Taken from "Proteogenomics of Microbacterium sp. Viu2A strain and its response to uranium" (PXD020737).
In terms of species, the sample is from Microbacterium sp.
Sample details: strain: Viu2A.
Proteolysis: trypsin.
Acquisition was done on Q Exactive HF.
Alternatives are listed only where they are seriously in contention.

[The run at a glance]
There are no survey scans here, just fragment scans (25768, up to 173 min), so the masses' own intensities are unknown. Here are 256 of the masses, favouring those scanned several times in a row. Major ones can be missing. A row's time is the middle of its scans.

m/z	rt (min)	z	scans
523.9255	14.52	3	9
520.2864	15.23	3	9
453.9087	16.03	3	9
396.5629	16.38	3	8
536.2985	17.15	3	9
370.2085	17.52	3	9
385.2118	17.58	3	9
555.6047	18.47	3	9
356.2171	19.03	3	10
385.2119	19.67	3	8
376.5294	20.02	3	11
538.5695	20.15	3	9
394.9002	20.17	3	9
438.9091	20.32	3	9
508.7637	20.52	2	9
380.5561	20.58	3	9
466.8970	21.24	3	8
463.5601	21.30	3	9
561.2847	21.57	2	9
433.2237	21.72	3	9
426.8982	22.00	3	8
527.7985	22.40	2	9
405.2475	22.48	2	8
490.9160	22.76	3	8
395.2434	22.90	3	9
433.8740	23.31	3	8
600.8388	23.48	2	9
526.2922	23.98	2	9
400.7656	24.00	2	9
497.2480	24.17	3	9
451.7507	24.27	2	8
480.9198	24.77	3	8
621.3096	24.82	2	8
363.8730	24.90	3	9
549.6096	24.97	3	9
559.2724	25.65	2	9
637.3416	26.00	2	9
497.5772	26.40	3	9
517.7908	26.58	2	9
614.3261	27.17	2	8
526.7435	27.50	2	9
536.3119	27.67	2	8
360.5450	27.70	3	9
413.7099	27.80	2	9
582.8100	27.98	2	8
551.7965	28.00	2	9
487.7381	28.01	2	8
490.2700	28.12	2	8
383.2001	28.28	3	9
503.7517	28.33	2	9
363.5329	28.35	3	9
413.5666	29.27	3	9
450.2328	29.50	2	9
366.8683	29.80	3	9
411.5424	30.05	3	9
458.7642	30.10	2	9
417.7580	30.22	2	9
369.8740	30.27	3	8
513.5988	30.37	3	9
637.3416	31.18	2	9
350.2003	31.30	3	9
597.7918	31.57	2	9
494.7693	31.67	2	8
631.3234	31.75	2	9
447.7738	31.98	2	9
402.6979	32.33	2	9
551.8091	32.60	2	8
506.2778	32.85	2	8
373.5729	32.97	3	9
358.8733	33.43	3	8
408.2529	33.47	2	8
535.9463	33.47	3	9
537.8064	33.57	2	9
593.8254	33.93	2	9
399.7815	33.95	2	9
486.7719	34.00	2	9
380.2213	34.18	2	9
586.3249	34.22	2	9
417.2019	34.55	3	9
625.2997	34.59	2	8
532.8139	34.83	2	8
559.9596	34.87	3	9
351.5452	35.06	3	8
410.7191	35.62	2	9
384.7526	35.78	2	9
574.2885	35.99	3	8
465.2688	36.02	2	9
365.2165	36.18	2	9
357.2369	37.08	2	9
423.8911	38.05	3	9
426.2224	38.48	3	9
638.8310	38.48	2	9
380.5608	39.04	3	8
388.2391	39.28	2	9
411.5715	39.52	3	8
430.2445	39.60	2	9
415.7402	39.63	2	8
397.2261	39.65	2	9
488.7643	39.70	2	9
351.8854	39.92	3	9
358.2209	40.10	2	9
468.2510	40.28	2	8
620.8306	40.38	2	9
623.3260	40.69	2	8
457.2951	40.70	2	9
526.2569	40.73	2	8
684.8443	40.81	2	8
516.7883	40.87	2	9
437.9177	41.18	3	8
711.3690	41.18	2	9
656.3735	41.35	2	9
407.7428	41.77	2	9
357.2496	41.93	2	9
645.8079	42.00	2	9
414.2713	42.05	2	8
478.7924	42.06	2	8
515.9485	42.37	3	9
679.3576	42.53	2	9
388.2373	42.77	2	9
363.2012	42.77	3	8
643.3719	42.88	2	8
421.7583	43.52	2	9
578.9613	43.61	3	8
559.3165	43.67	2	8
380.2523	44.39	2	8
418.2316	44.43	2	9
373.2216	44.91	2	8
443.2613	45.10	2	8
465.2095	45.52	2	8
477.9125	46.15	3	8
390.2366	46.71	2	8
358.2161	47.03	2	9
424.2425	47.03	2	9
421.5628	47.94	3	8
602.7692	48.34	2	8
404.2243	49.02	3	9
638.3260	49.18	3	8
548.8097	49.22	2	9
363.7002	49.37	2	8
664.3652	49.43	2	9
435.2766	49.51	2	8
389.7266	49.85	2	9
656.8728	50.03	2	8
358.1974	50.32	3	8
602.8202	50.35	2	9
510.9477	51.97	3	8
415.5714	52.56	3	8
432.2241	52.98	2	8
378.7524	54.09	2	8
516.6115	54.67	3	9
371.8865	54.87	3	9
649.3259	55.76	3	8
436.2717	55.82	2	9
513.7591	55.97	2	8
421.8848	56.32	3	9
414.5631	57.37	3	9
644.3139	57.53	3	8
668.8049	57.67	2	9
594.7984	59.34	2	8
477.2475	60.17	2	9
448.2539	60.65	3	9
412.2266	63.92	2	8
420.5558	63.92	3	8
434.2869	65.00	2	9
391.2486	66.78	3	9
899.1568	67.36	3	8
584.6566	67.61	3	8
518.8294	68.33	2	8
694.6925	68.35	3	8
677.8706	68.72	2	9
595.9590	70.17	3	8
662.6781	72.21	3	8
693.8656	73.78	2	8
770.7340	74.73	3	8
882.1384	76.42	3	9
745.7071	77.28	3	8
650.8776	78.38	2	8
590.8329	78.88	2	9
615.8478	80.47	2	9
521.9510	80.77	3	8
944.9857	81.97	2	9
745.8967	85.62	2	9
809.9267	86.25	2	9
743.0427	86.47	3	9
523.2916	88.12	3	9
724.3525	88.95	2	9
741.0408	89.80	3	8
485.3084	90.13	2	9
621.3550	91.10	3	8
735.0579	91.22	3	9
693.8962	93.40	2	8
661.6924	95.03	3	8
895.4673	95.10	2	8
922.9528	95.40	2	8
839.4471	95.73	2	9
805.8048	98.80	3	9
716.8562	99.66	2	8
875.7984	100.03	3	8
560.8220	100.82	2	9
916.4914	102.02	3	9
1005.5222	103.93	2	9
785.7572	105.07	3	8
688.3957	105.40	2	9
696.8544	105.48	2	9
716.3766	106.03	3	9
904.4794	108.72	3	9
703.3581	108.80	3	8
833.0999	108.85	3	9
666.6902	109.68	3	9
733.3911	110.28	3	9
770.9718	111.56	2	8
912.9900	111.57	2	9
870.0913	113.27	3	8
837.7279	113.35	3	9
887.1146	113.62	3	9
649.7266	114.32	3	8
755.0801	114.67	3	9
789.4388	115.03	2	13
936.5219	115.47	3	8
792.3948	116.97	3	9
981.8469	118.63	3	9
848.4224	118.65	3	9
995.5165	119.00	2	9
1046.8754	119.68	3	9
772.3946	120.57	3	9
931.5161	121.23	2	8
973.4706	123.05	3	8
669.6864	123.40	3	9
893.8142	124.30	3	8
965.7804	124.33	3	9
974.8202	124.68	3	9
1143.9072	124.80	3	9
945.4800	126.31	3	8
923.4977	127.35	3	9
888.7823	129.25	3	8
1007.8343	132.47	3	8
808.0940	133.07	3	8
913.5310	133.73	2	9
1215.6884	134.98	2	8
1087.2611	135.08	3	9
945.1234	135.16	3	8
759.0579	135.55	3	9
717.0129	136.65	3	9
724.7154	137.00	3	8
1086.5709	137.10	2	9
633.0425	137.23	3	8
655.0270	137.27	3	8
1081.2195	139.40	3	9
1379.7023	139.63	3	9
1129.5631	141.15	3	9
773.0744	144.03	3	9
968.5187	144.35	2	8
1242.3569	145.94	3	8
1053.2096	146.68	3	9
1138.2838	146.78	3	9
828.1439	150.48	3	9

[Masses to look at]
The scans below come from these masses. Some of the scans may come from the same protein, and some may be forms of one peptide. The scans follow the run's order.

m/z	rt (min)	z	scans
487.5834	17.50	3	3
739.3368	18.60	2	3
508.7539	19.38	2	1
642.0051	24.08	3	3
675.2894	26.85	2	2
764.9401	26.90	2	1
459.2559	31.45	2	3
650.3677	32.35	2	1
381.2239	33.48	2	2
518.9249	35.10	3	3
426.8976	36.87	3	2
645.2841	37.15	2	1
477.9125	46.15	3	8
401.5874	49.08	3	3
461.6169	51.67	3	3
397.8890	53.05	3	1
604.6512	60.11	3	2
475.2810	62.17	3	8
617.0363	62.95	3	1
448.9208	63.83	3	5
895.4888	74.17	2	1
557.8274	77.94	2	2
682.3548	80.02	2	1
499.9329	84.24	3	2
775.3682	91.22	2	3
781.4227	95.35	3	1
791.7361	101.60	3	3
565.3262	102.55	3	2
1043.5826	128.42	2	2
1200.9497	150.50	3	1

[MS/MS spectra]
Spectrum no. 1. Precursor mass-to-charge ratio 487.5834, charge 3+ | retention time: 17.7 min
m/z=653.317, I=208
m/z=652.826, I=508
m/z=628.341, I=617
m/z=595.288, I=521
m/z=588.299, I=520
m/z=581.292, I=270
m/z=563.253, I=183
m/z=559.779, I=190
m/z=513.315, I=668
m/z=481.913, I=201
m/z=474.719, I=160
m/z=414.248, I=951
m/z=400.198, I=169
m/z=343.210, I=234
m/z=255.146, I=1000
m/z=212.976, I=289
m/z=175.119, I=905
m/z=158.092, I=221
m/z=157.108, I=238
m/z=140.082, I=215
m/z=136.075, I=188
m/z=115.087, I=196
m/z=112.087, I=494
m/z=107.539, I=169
Top hit: no reliable match

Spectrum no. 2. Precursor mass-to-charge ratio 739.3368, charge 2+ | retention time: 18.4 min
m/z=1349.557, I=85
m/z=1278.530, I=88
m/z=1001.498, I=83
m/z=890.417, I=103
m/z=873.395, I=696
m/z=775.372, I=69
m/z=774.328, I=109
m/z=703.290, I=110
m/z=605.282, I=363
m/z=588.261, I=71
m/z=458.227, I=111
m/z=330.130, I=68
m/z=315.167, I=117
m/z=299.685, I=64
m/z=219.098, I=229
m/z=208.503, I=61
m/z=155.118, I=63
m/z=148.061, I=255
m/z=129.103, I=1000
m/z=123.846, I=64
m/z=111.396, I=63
Top hit: KADSADDAVKEEAE (confidence 0.99)
Peak assignments: 148.061 is y(1); 219.098 is y(2); 315.167 is b(3); 330.130 is y(3)-H2O; 458.227 is internal KEEA; 588.261 is b(6); 605.282 is y(5); 703.290 is b(7); 774.328 is b(8); 775.372 is y(7); 873.395 is b(9); 890.417 is y(8); 1001.498 is b(10); 1278.530 is y(12); 1349.557 is y(13)

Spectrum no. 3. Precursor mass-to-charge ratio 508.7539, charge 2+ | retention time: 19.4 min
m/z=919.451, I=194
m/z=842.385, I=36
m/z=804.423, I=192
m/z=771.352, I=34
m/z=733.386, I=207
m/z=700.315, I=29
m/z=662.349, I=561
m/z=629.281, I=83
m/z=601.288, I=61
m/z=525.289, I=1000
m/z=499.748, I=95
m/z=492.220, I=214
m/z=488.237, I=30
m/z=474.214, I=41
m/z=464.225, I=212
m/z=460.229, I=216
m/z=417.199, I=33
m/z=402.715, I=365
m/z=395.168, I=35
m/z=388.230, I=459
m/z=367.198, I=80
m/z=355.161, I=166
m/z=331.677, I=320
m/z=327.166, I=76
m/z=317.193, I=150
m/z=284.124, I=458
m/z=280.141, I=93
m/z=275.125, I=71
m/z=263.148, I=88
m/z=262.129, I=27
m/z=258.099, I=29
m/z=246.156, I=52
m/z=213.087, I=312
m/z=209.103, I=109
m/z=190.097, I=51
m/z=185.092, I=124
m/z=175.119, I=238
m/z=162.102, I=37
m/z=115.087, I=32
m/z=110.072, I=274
Top hit: EAVDDVAAAR (confidence 0.65)
Peak assignments: 175.119 is y(1); 246.156 is y(2); 317.193 is y(3); 388.230 is y(4); 499.748 is parent-H2O^2; 629.281 is b(6); 700.315 is b(7); 771.352 is b(8); 842.385 is b(9)

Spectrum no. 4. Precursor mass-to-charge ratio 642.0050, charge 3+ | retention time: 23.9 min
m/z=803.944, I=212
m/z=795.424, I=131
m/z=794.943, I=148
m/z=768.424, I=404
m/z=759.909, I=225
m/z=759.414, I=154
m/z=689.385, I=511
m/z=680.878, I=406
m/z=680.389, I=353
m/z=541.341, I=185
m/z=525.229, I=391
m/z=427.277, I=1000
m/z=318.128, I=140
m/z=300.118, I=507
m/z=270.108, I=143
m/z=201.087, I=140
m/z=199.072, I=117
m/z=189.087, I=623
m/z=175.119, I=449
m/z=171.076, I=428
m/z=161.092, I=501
Top hit: TSEASAPSGPADRRPVAVR (confidence 0.90)
Peak assignments: 161.092 is a(2); 171.076 is b(2)-H2O; 175.119 is y(1); 189.087 is b(2); 201.087 is internal EA; 300.118 is b(3)-H2O; 318.128 is b(3); 427.277 is y(7)^2; 525.229 is internal PSGPAD; 541.341 is y(5); 680.389 is y(13)-H2O^2; 680.878 is y(13)-NH3^2; 689.385 is y(13)^2; 759.414 is y(15)-H2O^2; 759.909 is y(15)-NH3^2; 768.424 is y(15)^2; 794.943 is y(16)-H2O^2; 795.424 is y(16)-NH3^2; 803.944 is y(16)^2

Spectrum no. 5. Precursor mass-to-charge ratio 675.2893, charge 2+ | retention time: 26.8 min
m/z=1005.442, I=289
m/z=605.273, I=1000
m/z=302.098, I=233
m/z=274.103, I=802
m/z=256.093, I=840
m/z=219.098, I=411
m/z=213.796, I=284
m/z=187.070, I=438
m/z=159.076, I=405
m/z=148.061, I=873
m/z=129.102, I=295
Compared with scan 2, the neutral mass is about 128.10 Da lighter. Shared peaks include scan 2's y(1), y(2) and y(5). Shifted by that mass: scan 2's b(3) to 187.070 (b(2) here).
Top hit: ADSADDAVKEEAE (confidence 0.99)
Peak assignments: 148.061 is y(1); 159.076 is a(2); 187.070 is b(2); 219.098 is y(2); 256.093 is b(3)-H2O; 274.103 is b(3); 302.098 is internal ADD; 605.273 is y(5); 1005.442 is y(9)

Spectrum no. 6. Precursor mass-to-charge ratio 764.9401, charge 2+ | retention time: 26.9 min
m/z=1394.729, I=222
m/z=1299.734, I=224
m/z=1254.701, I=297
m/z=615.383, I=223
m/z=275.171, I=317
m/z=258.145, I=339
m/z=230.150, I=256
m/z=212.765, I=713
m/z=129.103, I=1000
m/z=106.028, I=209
Top hit: TKADQEKLGVAIQK (confidence 0.60)
Peak assignments: 129.103 is y(1)-H2O; 230.150 is b(2); 258.145 is y(2)-NH3; 275.171 is y(2); 615.383 is y(6); 1254.701 is b(12); 1299.734 is y(12)

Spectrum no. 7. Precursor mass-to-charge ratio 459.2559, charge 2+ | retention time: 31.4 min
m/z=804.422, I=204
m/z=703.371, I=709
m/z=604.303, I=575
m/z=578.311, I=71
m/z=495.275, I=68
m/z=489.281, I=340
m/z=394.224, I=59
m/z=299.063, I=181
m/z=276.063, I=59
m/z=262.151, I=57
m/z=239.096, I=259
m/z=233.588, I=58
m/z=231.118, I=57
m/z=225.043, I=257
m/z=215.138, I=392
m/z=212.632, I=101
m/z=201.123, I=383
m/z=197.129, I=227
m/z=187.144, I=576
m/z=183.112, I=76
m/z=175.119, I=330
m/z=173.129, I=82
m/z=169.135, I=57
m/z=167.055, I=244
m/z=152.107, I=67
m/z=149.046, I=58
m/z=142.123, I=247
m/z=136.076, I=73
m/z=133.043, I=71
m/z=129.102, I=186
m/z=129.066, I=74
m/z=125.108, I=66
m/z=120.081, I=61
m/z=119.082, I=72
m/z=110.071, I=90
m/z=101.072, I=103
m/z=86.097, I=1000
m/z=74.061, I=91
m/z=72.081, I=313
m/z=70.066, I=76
Top hit: LTVDQVSR (confidence 0.99)
Peak assignments: 72.081 is immonium V; 74.061 is immonium T; 86.097 is immonium L/I; 101.072 is immonium Q; 173.129 is internal TV-CO; 175.119 is y(1); 183.112 is internal TV-H2O; 187.144 is a(2); 197.129 is b(2)-H2O; 201.123 is internal TV; 215.138 is b(2); 262.151 is y(2); 489.281 is y(4); 604.303 is y(5); 703.371 is y(6); 804.422 is y(7)

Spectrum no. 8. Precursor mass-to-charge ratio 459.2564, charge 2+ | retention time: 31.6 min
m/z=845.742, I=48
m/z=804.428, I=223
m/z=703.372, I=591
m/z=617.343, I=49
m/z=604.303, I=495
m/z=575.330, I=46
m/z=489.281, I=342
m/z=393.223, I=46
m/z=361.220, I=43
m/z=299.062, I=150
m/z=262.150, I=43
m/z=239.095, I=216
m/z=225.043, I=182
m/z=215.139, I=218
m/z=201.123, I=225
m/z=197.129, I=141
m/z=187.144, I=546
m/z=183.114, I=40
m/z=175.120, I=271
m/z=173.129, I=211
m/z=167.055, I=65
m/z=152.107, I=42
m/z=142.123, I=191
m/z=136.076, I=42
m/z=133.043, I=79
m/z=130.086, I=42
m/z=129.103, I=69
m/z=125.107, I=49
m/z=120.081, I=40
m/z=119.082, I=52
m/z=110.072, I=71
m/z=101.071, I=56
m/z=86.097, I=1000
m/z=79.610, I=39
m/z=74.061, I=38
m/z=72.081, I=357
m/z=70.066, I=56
Same precursor as scan 7 and at about the same time. Shared peaks include scan 7's b(2), y(1), y(2), y(4), y(5), y(6) and y(7).
Top hit: LTVDQVSR (confidence 0.99)
Peak assignments: 72.081 is immonium V; 74.061 is immonium T; 86.097 is immonium L/I; 101.071 is immonium Q; 173.129 is internal TV-CO; 175.120 is y(1); 183.114 is internal TV-H2O; 187.144 is a(2); 197.129 is b(2)-H2O; 201.123 is internal TV; 215.139 is b(2); 262.150 is y(2); 361.220 is y(3); 489.281 is y(4); 604.303 is y(5); 703.372 is y(6); 804.428 is y(7)

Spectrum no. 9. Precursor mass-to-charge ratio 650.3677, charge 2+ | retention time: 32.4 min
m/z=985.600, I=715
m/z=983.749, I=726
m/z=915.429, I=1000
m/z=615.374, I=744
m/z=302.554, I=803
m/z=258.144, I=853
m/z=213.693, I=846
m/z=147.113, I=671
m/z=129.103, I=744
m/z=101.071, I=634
Top hit: ADQEKLGVAIQK (confidence 0.90)
Peak assignments: 101.071 is immonium Q; 129.103 is y(1)-H2O; 147.113 is y(1); 258.144 is y(2)-NH3; 615.374 is y(6); 985.600 is y(9)

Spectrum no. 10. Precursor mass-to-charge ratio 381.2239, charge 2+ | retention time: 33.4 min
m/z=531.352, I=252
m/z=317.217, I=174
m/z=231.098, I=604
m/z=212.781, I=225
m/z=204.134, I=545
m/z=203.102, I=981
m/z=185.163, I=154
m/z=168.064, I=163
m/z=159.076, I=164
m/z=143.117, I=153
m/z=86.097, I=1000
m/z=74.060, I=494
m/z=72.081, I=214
Top hit: TELTLGK (confidence 0.98)
Peak assignments: 74.060 is a(1); 86.097 is immonium L/I; 203.102 is a(2); 204.134 is y(2); 231.098 is b(2); 317.217 is y(3); 531.352 is y(5)

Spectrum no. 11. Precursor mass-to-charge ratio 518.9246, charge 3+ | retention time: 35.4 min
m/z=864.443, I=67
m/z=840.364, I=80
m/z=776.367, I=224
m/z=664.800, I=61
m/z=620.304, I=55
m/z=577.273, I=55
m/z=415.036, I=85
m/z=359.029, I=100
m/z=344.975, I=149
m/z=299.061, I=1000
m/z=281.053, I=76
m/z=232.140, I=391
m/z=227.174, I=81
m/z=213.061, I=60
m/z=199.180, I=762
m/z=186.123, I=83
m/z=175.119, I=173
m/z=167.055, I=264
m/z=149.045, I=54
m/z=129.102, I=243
Top hit: LIDSTGKAQM[Oxidation]FDGR (confidence 0.90)
Peak assignments: 175.119 is y(1); 199.180 is a(2); 227.174 is b(2); 232.140 is y(2); 577.273 is y(5)-CH4SO; 664.800 is y(12)^2; 776.367 is y(7)-CH4SO; 840.364 is y(7)

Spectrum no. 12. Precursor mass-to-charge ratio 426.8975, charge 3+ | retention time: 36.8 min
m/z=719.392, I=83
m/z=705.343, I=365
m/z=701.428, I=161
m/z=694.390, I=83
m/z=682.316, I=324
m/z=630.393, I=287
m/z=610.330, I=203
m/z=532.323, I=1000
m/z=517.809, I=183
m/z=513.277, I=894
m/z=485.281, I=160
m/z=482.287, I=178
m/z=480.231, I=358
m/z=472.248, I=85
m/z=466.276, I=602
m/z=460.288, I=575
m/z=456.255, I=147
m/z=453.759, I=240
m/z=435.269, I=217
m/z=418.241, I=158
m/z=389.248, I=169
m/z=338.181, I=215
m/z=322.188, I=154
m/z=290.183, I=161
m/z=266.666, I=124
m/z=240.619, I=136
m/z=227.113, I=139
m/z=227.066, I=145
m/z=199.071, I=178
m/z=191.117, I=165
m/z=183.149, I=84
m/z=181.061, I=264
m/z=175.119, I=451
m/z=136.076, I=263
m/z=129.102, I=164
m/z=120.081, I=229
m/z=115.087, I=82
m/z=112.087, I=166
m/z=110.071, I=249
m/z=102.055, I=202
Top hit: EDALRDIYRK (confidence 0.99)
Peak assignments: 102.055 is a(1); 112.087 is immonium R-NH3; 129.102 is y(1)-H2O; 136.076 is immonium Y; 227.066 is b(2)-H2O; 290.183 is y(4)^2; 456.255 is internal DALR; 466.276 is y(3); 480.231 is b(8)-NH3^2; 482.287 is y(7)^2; 517.809 is y(8)^2; 682.316 is b(6)-H2O; 694.390 is y(5)
Another precursor seems to contribute: RHEGPAGIALTR (3+), giving 175.119 is y(1); 389.248 is y(3); 460.288 is y(4); 630.393 is y(6); 701.428 is y(7); 705.343 is b(7)

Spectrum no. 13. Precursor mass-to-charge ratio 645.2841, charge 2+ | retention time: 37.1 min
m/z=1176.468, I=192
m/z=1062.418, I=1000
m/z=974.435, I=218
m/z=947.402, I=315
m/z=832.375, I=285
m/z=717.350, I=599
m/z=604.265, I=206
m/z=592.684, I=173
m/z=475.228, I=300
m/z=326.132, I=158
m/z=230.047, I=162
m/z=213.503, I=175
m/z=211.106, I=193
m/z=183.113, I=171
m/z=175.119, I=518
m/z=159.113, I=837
Top hit: LNDDDLENADR (confidence 0.99)
Peak assignments: 175.119 is y(1); 211.106 is b(2)-NH3; 326.132 is b(3)-NH3; 475.228 is y(4); 604.265 is y(5); 717.350 is y(6); 832.375 is y(7); 947.402 is y(8); 1062.418 is y(9); 1176.468 is y(10)

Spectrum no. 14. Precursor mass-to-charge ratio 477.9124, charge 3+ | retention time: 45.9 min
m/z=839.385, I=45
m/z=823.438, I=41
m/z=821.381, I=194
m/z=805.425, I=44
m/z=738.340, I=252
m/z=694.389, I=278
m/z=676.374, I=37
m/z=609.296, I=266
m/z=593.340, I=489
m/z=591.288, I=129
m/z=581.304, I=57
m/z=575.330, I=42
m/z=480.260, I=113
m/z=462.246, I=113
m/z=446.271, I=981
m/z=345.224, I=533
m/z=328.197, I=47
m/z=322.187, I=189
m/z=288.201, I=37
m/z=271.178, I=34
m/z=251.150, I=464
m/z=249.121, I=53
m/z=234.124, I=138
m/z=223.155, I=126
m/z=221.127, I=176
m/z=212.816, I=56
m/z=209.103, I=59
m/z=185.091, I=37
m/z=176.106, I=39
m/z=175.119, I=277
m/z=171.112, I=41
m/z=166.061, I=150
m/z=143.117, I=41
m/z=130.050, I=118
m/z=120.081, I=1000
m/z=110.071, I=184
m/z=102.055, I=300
Top hit: LHAGTEETFTGIR (confidence 0.99)
Peak assignments: 102.055 is immonium E; 110.071 is immonium H; 120.081 is immonium F; 143.117 is internal GI-CO; 171.112 is internal GI; 175.119 is y(1); 209.103 is internal HA; 221.127 is internal TF-CO; 223.155 is a(2); 249.121 is internal TF; 251.150 is b(2); 271.178 is y(2)-NH3; 288.201 is y(2); 322.187 is b(3); 328.197 is y(3)-NH3; 345.224 is y(3); 446.271 is y(4); 462.246 is b(5)-H2O; 480.260 is b(5); 575.330 is y(5)-H2O; 581.304 is a(6); 591.288 is y(11)^2; 593.340 is y(5); 609.296 is b(6); 676.374 is y(6)-H2O; 694.389 is y(6); 738.340 is b(7); 805.425 is y(7)-H2O; 821.381 is b(8)-H2O; 823.438 is y(7); 839.385 is b(8)

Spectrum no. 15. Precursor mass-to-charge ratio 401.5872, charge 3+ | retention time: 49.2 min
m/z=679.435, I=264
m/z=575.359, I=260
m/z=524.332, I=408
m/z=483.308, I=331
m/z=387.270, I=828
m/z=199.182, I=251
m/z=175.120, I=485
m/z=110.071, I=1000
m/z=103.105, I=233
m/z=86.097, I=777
Top hit: NRVIPVHVLR (confidence 0.45); NRVLPVHVLR (confidence 0.45)
The sequence fits with Ile and with Leu.
Peak assignments, taking the likeliest candidate: 86.097 is immonium L/I; 110.071 is immonium H; 175.120 is y(1); 387.270 is y(3); 483.308 is b(4); 524.332 is y(4); 679.435 is b(6)

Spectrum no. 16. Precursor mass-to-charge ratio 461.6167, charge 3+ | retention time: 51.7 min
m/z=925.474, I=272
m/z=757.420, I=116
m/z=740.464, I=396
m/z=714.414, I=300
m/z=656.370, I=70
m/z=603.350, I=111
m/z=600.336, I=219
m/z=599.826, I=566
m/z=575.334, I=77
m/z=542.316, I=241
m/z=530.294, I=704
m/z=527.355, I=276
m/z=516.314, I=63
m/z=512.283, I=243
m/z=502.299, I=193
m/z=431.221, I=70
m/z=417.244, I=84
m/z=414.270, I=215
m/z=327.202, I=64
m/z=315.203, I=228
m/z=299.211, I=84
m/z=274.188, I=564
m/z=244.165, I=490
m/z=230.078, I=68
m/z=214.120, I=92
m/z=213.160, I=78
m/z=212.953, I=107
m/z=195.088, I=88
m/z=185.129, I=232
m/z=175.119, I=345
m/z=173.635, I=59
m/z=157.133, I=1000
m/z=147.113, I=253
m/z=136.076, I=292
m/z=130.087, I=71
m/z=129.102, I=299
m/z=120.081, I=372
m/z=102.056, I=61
Top hit: KGSGTVIGGVIVAPK (confidence 0.99)
Peak assignments: 129.102 is y(1)-H2O; 130.087 is y(1)-NH3; 147.113 is y(1); 214.120 is internal GGV; 244.165 is y(2); 315.203 is y(3); 327.202 is internal VIGG; 414.270 is y(4); 431.221 is b(5); 502.299 is a(6); 512.283 is b(6)-H2O; 527.355 is y(5); 530.294 is b(6); 740.464 is y(8); 757.420 is b(9)

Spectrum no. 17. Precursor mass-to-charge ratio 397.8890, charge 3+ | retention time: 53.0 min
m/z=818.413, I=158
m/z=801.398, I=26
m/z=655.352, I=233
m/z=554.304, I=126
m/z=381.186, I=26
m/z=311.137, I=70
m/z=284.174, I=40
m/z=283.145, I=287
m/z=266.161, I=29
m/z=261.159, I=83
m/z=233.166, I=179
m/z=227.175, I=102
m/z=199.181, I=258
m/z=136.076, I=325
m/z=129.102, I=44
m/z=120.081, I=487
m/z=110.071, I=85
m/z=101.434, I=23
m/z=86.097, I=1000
Top hit: ILFYTGVNHK (confidence 0.99)
Peak assignments: 86.097 is immonium L/I; 110.071 is immonium H; 120.081 is immonium F; 129.102 is y(1)-H2O; 136.076 is immonium Y; 199.181 is a(2); 227.175 is b(2); 233.166 is internal LF-CO; 261.159 is internal LF; 266.161 is y(2)-H2O; 283.145 is internal FY-CO; 284.174 is y(2); 311.137 is internal FY; 381.186 is y(3)-NH3; 554.304 is y(5); 655.352 is y(6); 801.398 is y(7)-NH3; 818.413 is y(7)

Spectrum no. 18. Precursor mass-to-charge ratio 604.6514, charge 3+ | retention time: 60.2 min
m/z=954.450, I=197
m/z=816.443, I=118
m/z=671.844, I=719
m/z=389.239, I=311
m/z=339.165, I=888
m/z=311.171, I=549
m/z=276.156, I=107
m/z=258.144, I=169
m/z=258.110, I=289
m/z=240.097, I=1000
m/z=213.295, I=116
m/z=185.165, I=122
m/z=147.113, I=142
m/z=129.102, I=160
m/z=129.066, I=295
Top hit: EQVLPGEDKDAAAVLEK (confidence 0.90)
Peak assignments: 129.102 is y(1)-H2O; 147.113 is y(1); 240.097 is b(2)-H2O; 258.110 is b(2); 258.144 is y(2)-H2O; 276.156 is y(2); 339.165 is b(3)-H2O; 389.239 is y(3); 671.844 is y(13)^2; 816.443 is y(8)

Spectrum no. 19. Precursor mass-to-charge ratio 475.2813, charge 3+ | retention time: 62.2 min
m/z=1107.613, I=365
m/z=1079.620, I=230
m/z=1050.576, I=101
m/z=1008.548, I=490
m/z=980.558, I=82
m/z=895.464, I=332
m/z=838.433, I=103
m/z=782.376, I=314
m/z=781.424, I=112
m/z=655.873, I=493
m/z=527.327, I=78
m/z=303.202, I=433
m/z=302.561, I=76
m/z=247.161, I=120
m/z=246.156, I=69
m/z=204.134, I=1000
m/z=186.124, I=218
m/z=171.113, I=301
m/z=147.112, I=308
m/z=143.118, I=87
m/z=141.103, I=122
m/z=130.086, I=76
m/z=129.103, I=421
Top hit: IGAEVRPGDILVGK (confidence 0.99)
Peak assignments: 129.103 is y(1)-H2O; 130.086 is y(1)-NH3; 143.118 is a(2); 147.112 is y(1); 171.113 is b(2); 186.124 is y(2)-H2O; 204.134 is y(2); 303.202 is y(3); 527.327 is y(10)^2; 655.873 is y(13)^2; 895.464 is b(9); 980.558 is a(10); 1008.548 is b(10)

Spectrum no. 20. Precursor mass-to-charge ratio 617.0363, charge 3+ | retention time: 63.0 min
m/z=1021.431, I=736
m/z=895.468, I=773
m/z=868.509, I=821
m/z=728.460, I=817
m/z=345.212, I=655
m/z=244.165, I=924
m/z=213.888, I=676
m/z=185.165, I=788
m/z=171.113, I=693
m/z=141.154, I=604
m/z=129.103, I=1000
Against scan 19, this peptide measures about 425.27 Da heavier. Recurring here: that scan's b(2) and b(9). Moved by the same mass, divided by the ion's charge: scan 19's y(3) to 728.460 (y(7) here), y(13)^2 to 868.509 (y(17)^2 here).
Top hit: IGAEVRPGDILVGKVTPK (confidence 0.90)
Peak assignments: 129.103 is y(1)-H2O; 171.113 is b(2); 244.165 is y(2); 345.212 is y(3); 728.460 is y(7); 868.509 is y(17)^2; 895.468 is b(9)

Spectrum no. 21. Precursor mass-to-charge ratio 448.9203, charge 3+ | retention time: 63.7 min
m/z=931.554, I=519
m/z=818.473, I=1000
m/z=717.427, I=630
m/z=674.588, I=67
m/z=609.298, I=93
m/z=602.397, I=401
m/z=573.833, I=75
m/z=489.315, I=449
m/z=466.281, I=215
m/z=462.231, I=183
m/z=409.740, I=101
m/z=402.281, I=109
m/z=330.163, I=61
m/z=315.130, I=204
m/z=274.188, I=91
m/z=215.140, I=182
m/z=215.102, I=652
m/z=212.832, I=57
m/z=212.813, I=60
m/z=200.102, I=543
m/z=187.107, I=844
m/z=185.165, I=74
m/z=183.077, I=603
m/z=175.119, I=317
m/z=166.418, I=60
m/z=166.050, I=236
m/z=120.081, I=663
Top hit: AQDVLTDLSKVR (confidence 0.99)
Peak assignments: 175.119 is y(1); 183.077 is b(2)-NH3; 187.107 is internal DV-CO; 200.102 is b(2); 215.102 is internal DV; 215.140 is internal LT; 274.188 is y(2); 315.130 is b(3); 330.163 is internal LTD; 402.281 is y(3); 409.740 is y(7)^2; 466.281 is y(8)^2; 489.315 is y(4); 602.397 is y(5); 717.427 is y(6); 818.473 is y(7); 931.554 is y(8)

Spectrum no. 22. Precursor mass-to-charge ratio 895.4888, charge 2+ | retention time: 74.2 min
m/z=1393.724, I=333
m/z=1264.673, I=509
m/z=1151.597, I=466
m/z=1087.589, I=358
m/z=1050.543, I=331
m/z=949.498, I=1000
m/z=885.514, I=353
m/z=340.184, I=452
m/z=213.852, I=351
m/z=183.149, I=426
Top hit: VSPIEITTPVTTTM[Oxidation]GVK (confidence 0.90)
Peak assignments: 340.184 is internal PIE; 949.498 is y(9); 1050.543 is y(10); 1087.589 is y(11)-CH4SO; 1151.597 is y(11); 1264.673 is y(12); 1393.724 is y(13)

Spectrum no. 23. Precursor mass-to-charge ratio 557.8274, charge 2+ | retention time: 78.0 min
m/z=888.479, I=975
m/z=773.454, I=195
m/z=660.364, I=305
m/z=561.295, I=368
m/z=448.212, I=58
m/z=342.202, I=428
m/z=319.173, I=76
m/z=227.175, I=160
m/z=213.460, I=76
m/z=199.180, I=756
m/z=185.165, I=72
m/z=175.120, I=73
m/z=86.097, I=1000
Top hit: IIDLVLESGR (confidence 0.99)
Peak assignments: 86.097 is immonium L/I; 175.120 is y(1); 199.180 is a(2); 227.175 is b(2); 319.173 is y(3); 342.202 is b(3); 448.212 is y(4); 561.295 is y(5); 660.364 is y(6); 773.454 is y(7); 888.479 is y(8)

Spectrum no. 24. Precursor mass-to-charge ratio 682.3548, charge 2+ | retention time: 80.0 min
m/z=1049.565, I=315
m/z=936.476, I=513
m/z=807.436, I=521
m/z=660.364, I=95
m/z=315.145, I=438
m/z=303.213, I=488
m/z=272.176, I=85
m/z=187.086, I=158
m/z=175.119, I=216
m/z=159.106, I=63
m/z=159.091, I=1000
Top hit: GAWLEFEIDKR (confidence 0.99)
Peak assignments: 159.091 is immonium W; 175.119 is y(1); 303.213 is y(2); 315.145 is b(3); 660.364 is y(5); 807.436 is y(6); 936.476 is y(7); 1049.565 is y(8)

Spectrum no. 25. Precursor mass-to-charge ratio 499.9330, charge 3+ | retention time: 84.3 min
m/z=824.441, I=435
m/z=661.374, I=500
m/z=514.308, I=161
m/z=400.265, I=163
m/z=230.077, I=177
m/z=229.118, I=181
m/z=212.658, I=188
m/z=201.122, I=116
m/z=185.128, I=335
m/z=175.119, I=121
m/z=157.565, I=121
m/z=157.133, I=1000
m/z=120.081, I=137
Top hit: ALLDNFYFNPKR (confidence 0.99)
Peak assignments: 120.081 is immonium F; 157.133 is a(2); 175.119 is y(1); 185.128 is b(2); 201.122 is internal LD-CO; 229.118 is internal LD; 230.077 is internal DN; 400.265 is y(3); 514.308 is y(4); 661.374 is y(5); 824.441 is y(6)

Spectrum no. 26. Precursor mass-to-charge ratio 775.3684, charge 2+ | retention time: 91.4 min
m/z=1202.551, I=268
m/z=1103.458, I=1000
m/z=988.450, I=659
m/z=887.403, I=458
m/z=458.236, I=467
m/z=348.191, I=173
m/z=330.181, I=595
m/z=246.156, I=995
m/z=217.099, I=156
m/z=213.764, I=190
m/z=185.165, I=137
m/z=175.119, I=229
Top hit: FSLVDTGGWEPDAR (confidence 0.99)
Peak assignments: 175.119 is y(1); 217.099 is b(2)-H2O; 246.156 is y(2); 330.181 is b(3)-H2O; 348.191 is b(3); 458.236 is y(4); 887.403 is y(8); 988.450 is y(9); 1202.551 is y(11)

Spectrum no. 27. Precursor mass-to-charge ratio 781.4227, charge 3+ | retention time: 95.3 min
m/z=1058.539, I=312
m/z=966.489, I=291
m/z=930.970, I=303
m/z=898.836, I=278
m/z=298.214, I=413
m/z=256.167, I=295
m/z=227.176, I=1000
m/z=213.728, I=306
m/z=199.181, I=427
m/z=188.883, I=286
Top hit: LLALAGQQSEDMRATLLEAGVR (confidence 0.60)
Peak assignments: 199.181 is a(2); 227.176 is b(2); 256.167 is internal ALA; 298.214 is b(3); 930.970 is y(17)^2; 966.489 is y(18)^2

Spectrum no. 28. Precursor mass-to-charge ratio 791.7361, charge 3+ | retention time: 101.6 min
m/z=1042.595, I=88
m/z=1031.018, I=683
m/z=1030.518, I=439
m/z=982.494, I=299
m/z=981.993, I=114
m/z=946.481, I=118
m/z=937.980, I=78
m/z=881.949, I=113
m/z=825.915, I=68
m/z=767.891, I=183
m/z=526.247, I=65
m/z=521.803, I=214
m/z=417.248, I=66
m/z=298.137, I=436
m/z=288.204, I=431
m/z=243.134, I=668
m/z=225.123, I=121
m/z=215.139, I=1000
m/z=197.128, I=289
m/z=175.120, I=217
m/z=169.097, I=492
Top hit: ELAPAELDTFEDQRLVEELR (confidence 0.99)
Peak assignments: 169.097 is internal AP; 175.120 is y(1); 215.139 is a(2); 225.123 is b(2)-H2O; 243.134 is b(2); 288.204 is y(2); 298.137 is internal PAE; 417.248 is y(3); 521.803 is y(8)^2; 767.891 is y(12)^2; 881.949 is y(14)^2; 946.481 is y(15)^2; 981.993 is y(16)^2; 1030.518 is y(17)^2; 1031.018 is y(17)^2 M+1; 1042.595 is y(8)

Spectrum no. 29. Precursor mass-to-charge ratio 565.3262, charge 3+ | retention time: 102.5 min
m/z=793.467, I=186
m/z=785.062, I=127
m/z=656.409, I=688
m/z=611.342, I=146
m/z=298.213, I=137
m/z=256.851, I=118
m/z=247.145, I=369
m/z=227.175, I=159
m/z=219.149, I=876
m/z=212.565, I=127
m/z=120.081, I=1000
Top hit: FVLLALEDHPLLASR (confidence 0.90)
Peak assignments: 120.081 is immonium F; 219.149 is a(2); 227.175 is internal LL; 247.145 is b(2); 298.213 is internal LLA; 611.342 is y(11)^2; 656.409 is y(6); 793.467 is y(7)

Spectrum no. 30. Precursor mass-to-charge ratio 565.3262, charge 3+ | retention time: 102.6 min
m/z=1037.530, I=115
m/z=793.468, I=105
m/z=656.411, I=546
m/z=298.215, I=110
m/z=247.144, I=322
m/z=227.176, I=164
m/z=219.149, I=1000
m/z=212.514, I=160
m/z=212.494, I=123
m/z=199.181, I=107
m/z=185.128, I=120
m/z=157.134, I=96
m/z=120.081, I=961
The same precursor as scan 29 and at about the same time. The peaks in common include that scan's b(2), y(6) and y(7).
Top hit: FVLLALEDHPLLASR (confidence 0.90)
Peak assignments: 120.081 is immonium F; 157.134 is internal LA-CO; 185.128 is internal LA; 199.181 is internal LL-CO; 219.149 is a(2); 227.176 is internal LL; 247.144 is b(2); 298.215 is internal LLA; 656.411 is y(6); 793.468 is y(7); 1037.530 is y(9)

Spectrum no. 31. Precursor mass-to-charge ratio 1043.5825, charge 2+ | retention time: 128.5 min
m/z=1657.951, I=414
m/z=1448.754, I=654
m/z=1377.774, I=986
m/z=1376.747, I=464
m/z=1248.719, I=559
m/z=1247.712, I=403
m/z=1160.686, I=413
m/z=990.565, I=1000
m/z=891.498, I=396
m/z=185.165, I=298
Top hit: VIDTPLAESGIVGTAVGLAFR (confidence 0.90)
Peak assignments: 185.165 is a(2); 891.498 is y(9); 990.565 is y(10); 1160.686 is y(12); 1247.712 is y(13); 1248.719 is y(13) M+1; 1376.747 is y(14); 1657.951 is y(17)

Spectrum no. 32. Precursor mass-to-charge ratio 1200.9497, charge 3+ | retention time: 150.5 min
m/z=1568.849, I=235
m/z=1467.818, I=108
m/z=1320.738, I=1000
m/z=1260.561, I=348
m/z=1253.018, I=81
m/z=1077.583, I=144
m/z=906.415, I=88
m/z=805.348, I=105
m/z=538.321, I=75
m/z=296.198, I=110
Top hit: DTTTGDTLTDPAAPVVLESM[Oxidation]TFPEPVIEVAIEPK selected as M+1 (confidence 0.60)
Peak assignments: 296.198 is internal PVV; 538.321 is internal PVVLE; 805.348 is b(8); 906.415 is b(9); 1260.561 is b(13); 1320.738 is y(12); 1467.818 is y(13); 1568.849 is y(14)

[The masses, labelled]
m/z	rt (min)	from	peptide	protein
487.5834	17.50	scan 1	not assigned	-
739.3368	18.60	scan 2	KADSADDAVKEEAE	rpmC
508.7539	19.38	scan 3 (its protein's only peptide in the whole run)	EAVDDVAAAR (uncertain)	C4-dicarboxylate ABC transporter substrate-binding protein (A0A4Y3QPF8), if the peptide is right (rests on one peptide)
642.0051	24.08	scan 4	TSEASAPSGPADRRPVAVR	Dihydrolipoamide acetyltransferase component of pyruvate dehydrogenase complex (A0AAD3ZYM6)
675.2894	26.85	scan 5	ADSADDAVKEEAE	rpmC
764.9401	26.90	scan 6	TKADQEKLGVAIQK (uncertain)	fusA, if the peptide is right
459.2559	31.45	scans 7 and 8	LTVDQVSR	NAD(P)H-quinone dehydrogenase (A0AAD3ZYS6)
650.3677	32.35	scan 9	ADQEKLGVAIQK	fusA
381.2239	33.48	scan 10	TELTLGK	Alpha-ketoacid dehydrogenase subunit beta (A0ACD4B147)
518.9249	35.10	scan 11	LIDSTGKAQM[Oxidation]FDGR	rpoB
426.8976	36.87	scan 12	EDALRDIYRK	rpoB
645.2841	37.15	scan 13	LNDDDLENADR	der
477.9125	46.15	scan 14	LHAGTEETFTGIR	rpoB
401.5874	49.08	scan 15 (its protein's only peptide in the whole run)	NRVIPVHVLR (I or L uncertain)	dppB (rests on one peptide)
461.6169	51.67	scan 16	KGSGTVIGGVIVAPK	NAD(P)H-quinone dehydrogenase (A0AAD3ZYS6)
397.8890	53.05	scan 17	ILFYTGVNHK	fusA
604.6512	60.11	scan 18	EQVLPGEDKDAAAVLEK	NAD(P)H-quinone dehydrogenase (A0AAD3ZYS6)
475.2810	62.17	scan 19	IGAEVRPGDILVGK	rpoB
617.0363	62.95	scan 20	IGAEVRPGDILVGKVTPK	rpoB
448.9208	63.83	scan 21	AQDVLTDLSKVR	fusA
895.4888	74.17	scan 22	VSPIEITTPVTTTM[Oxidation]GVK	upp
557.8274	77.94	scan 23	IIDLVLESGR	der
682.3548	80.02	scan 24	GAWLEFEIDKR	rpoB
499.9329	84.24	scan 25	ALLDNFYFNPKR	rpoB
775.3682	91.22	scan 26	FSLVDTGGWEPDAR	der
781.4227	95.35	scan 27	LLALAGQQSEDMRATLLEAGVR (uncertain)	NAD(P)H-quinone dehydrogenase (A0AAD3ZYS6), if the peptide is right
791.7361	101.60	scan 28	ELAPAELDTFEDQRLVEELR	rpmC
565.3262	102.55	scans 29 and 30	FVLLALEDHPLLASR	Dihydrolipoamide acetyltransferase component of pyruvate dehydrogenase complex (A0AAD3ZYM6)
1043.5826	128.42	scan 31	VIDTPLAESGIVGTAVGLAFR	Alpha-ketoacid dehydrogenase subunit beta (A0ACD4B147)
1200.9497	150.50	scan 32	DTTTGDTLTDPAAPVVLESM[Oxidation]TFPEPVIEVAIEPK selected as M+1 (uncertain)	fusA, if the peptide is right

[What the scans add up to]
- Scans 2, 5 and 28: 3 peptides of Large ribosomal subunit protein uL29 (rpmC, A0A4Y4B184, Microbacterium maritypicum). These scans cover residues 7-26 and 92-105 of its 105 residues.
- Scans 4, 29 and 30: 2 peptides of Dihydrolipoamide acetyltransferase component of pyruvate dehydrogenase complex (F6W70_14760, A0AAD3ZYM6, Microbacterium maritypicum). These scans cover residues 162-180 and 307-321 of its 473 residues.
- Scans 7, 8, 16 and 18: 3 peptides of NAD(P)H-quinone dehydrogenase (F6W70_15255, A0AAD3ZYS6, Microbacterium maritypicum). These scans cover residues 227-243, 420-434 and 450-457 of its 482 residues. Scan 27 may belong here too.
- Scans 9, 17 and 21: 3 peptides of Elongation factor G (fusA, A0A4Y4B0X9, Microbacterium maritypicum). These scans cover residues 2-13, 32-41 and 426-437 of its 704 residues. Scans 6 and 32 may belong here too.
- Scans 10 and 31: 2 peptides of Alpha-ketoacid dehydrogenase subunit beta (NMQ05_09280, A0ACD4B147, Microbacterium maritypicum). These scans cover residues 2-8 and 53-73 of its 336 residues.
- Scans 11, 12, 14, 19, 20, 24 and 25: 7 peptides of DNA-directed RNA polymerase subunit beta (rpoB, A0AAD3X169, Microbacterium maritypicum). These scans cover residues 197-207, 259-268, 282-293, 334-346, 784-801 and 991-1004 of its 1167 residues.
- Scans 13, 23 and 26: 3 peptides of GTPase Der (der, A0A4Y4BCM1, Microbacterium maritypicum). These scans cover residues 115-128, 342-351 and 363-373 of its 506 residues.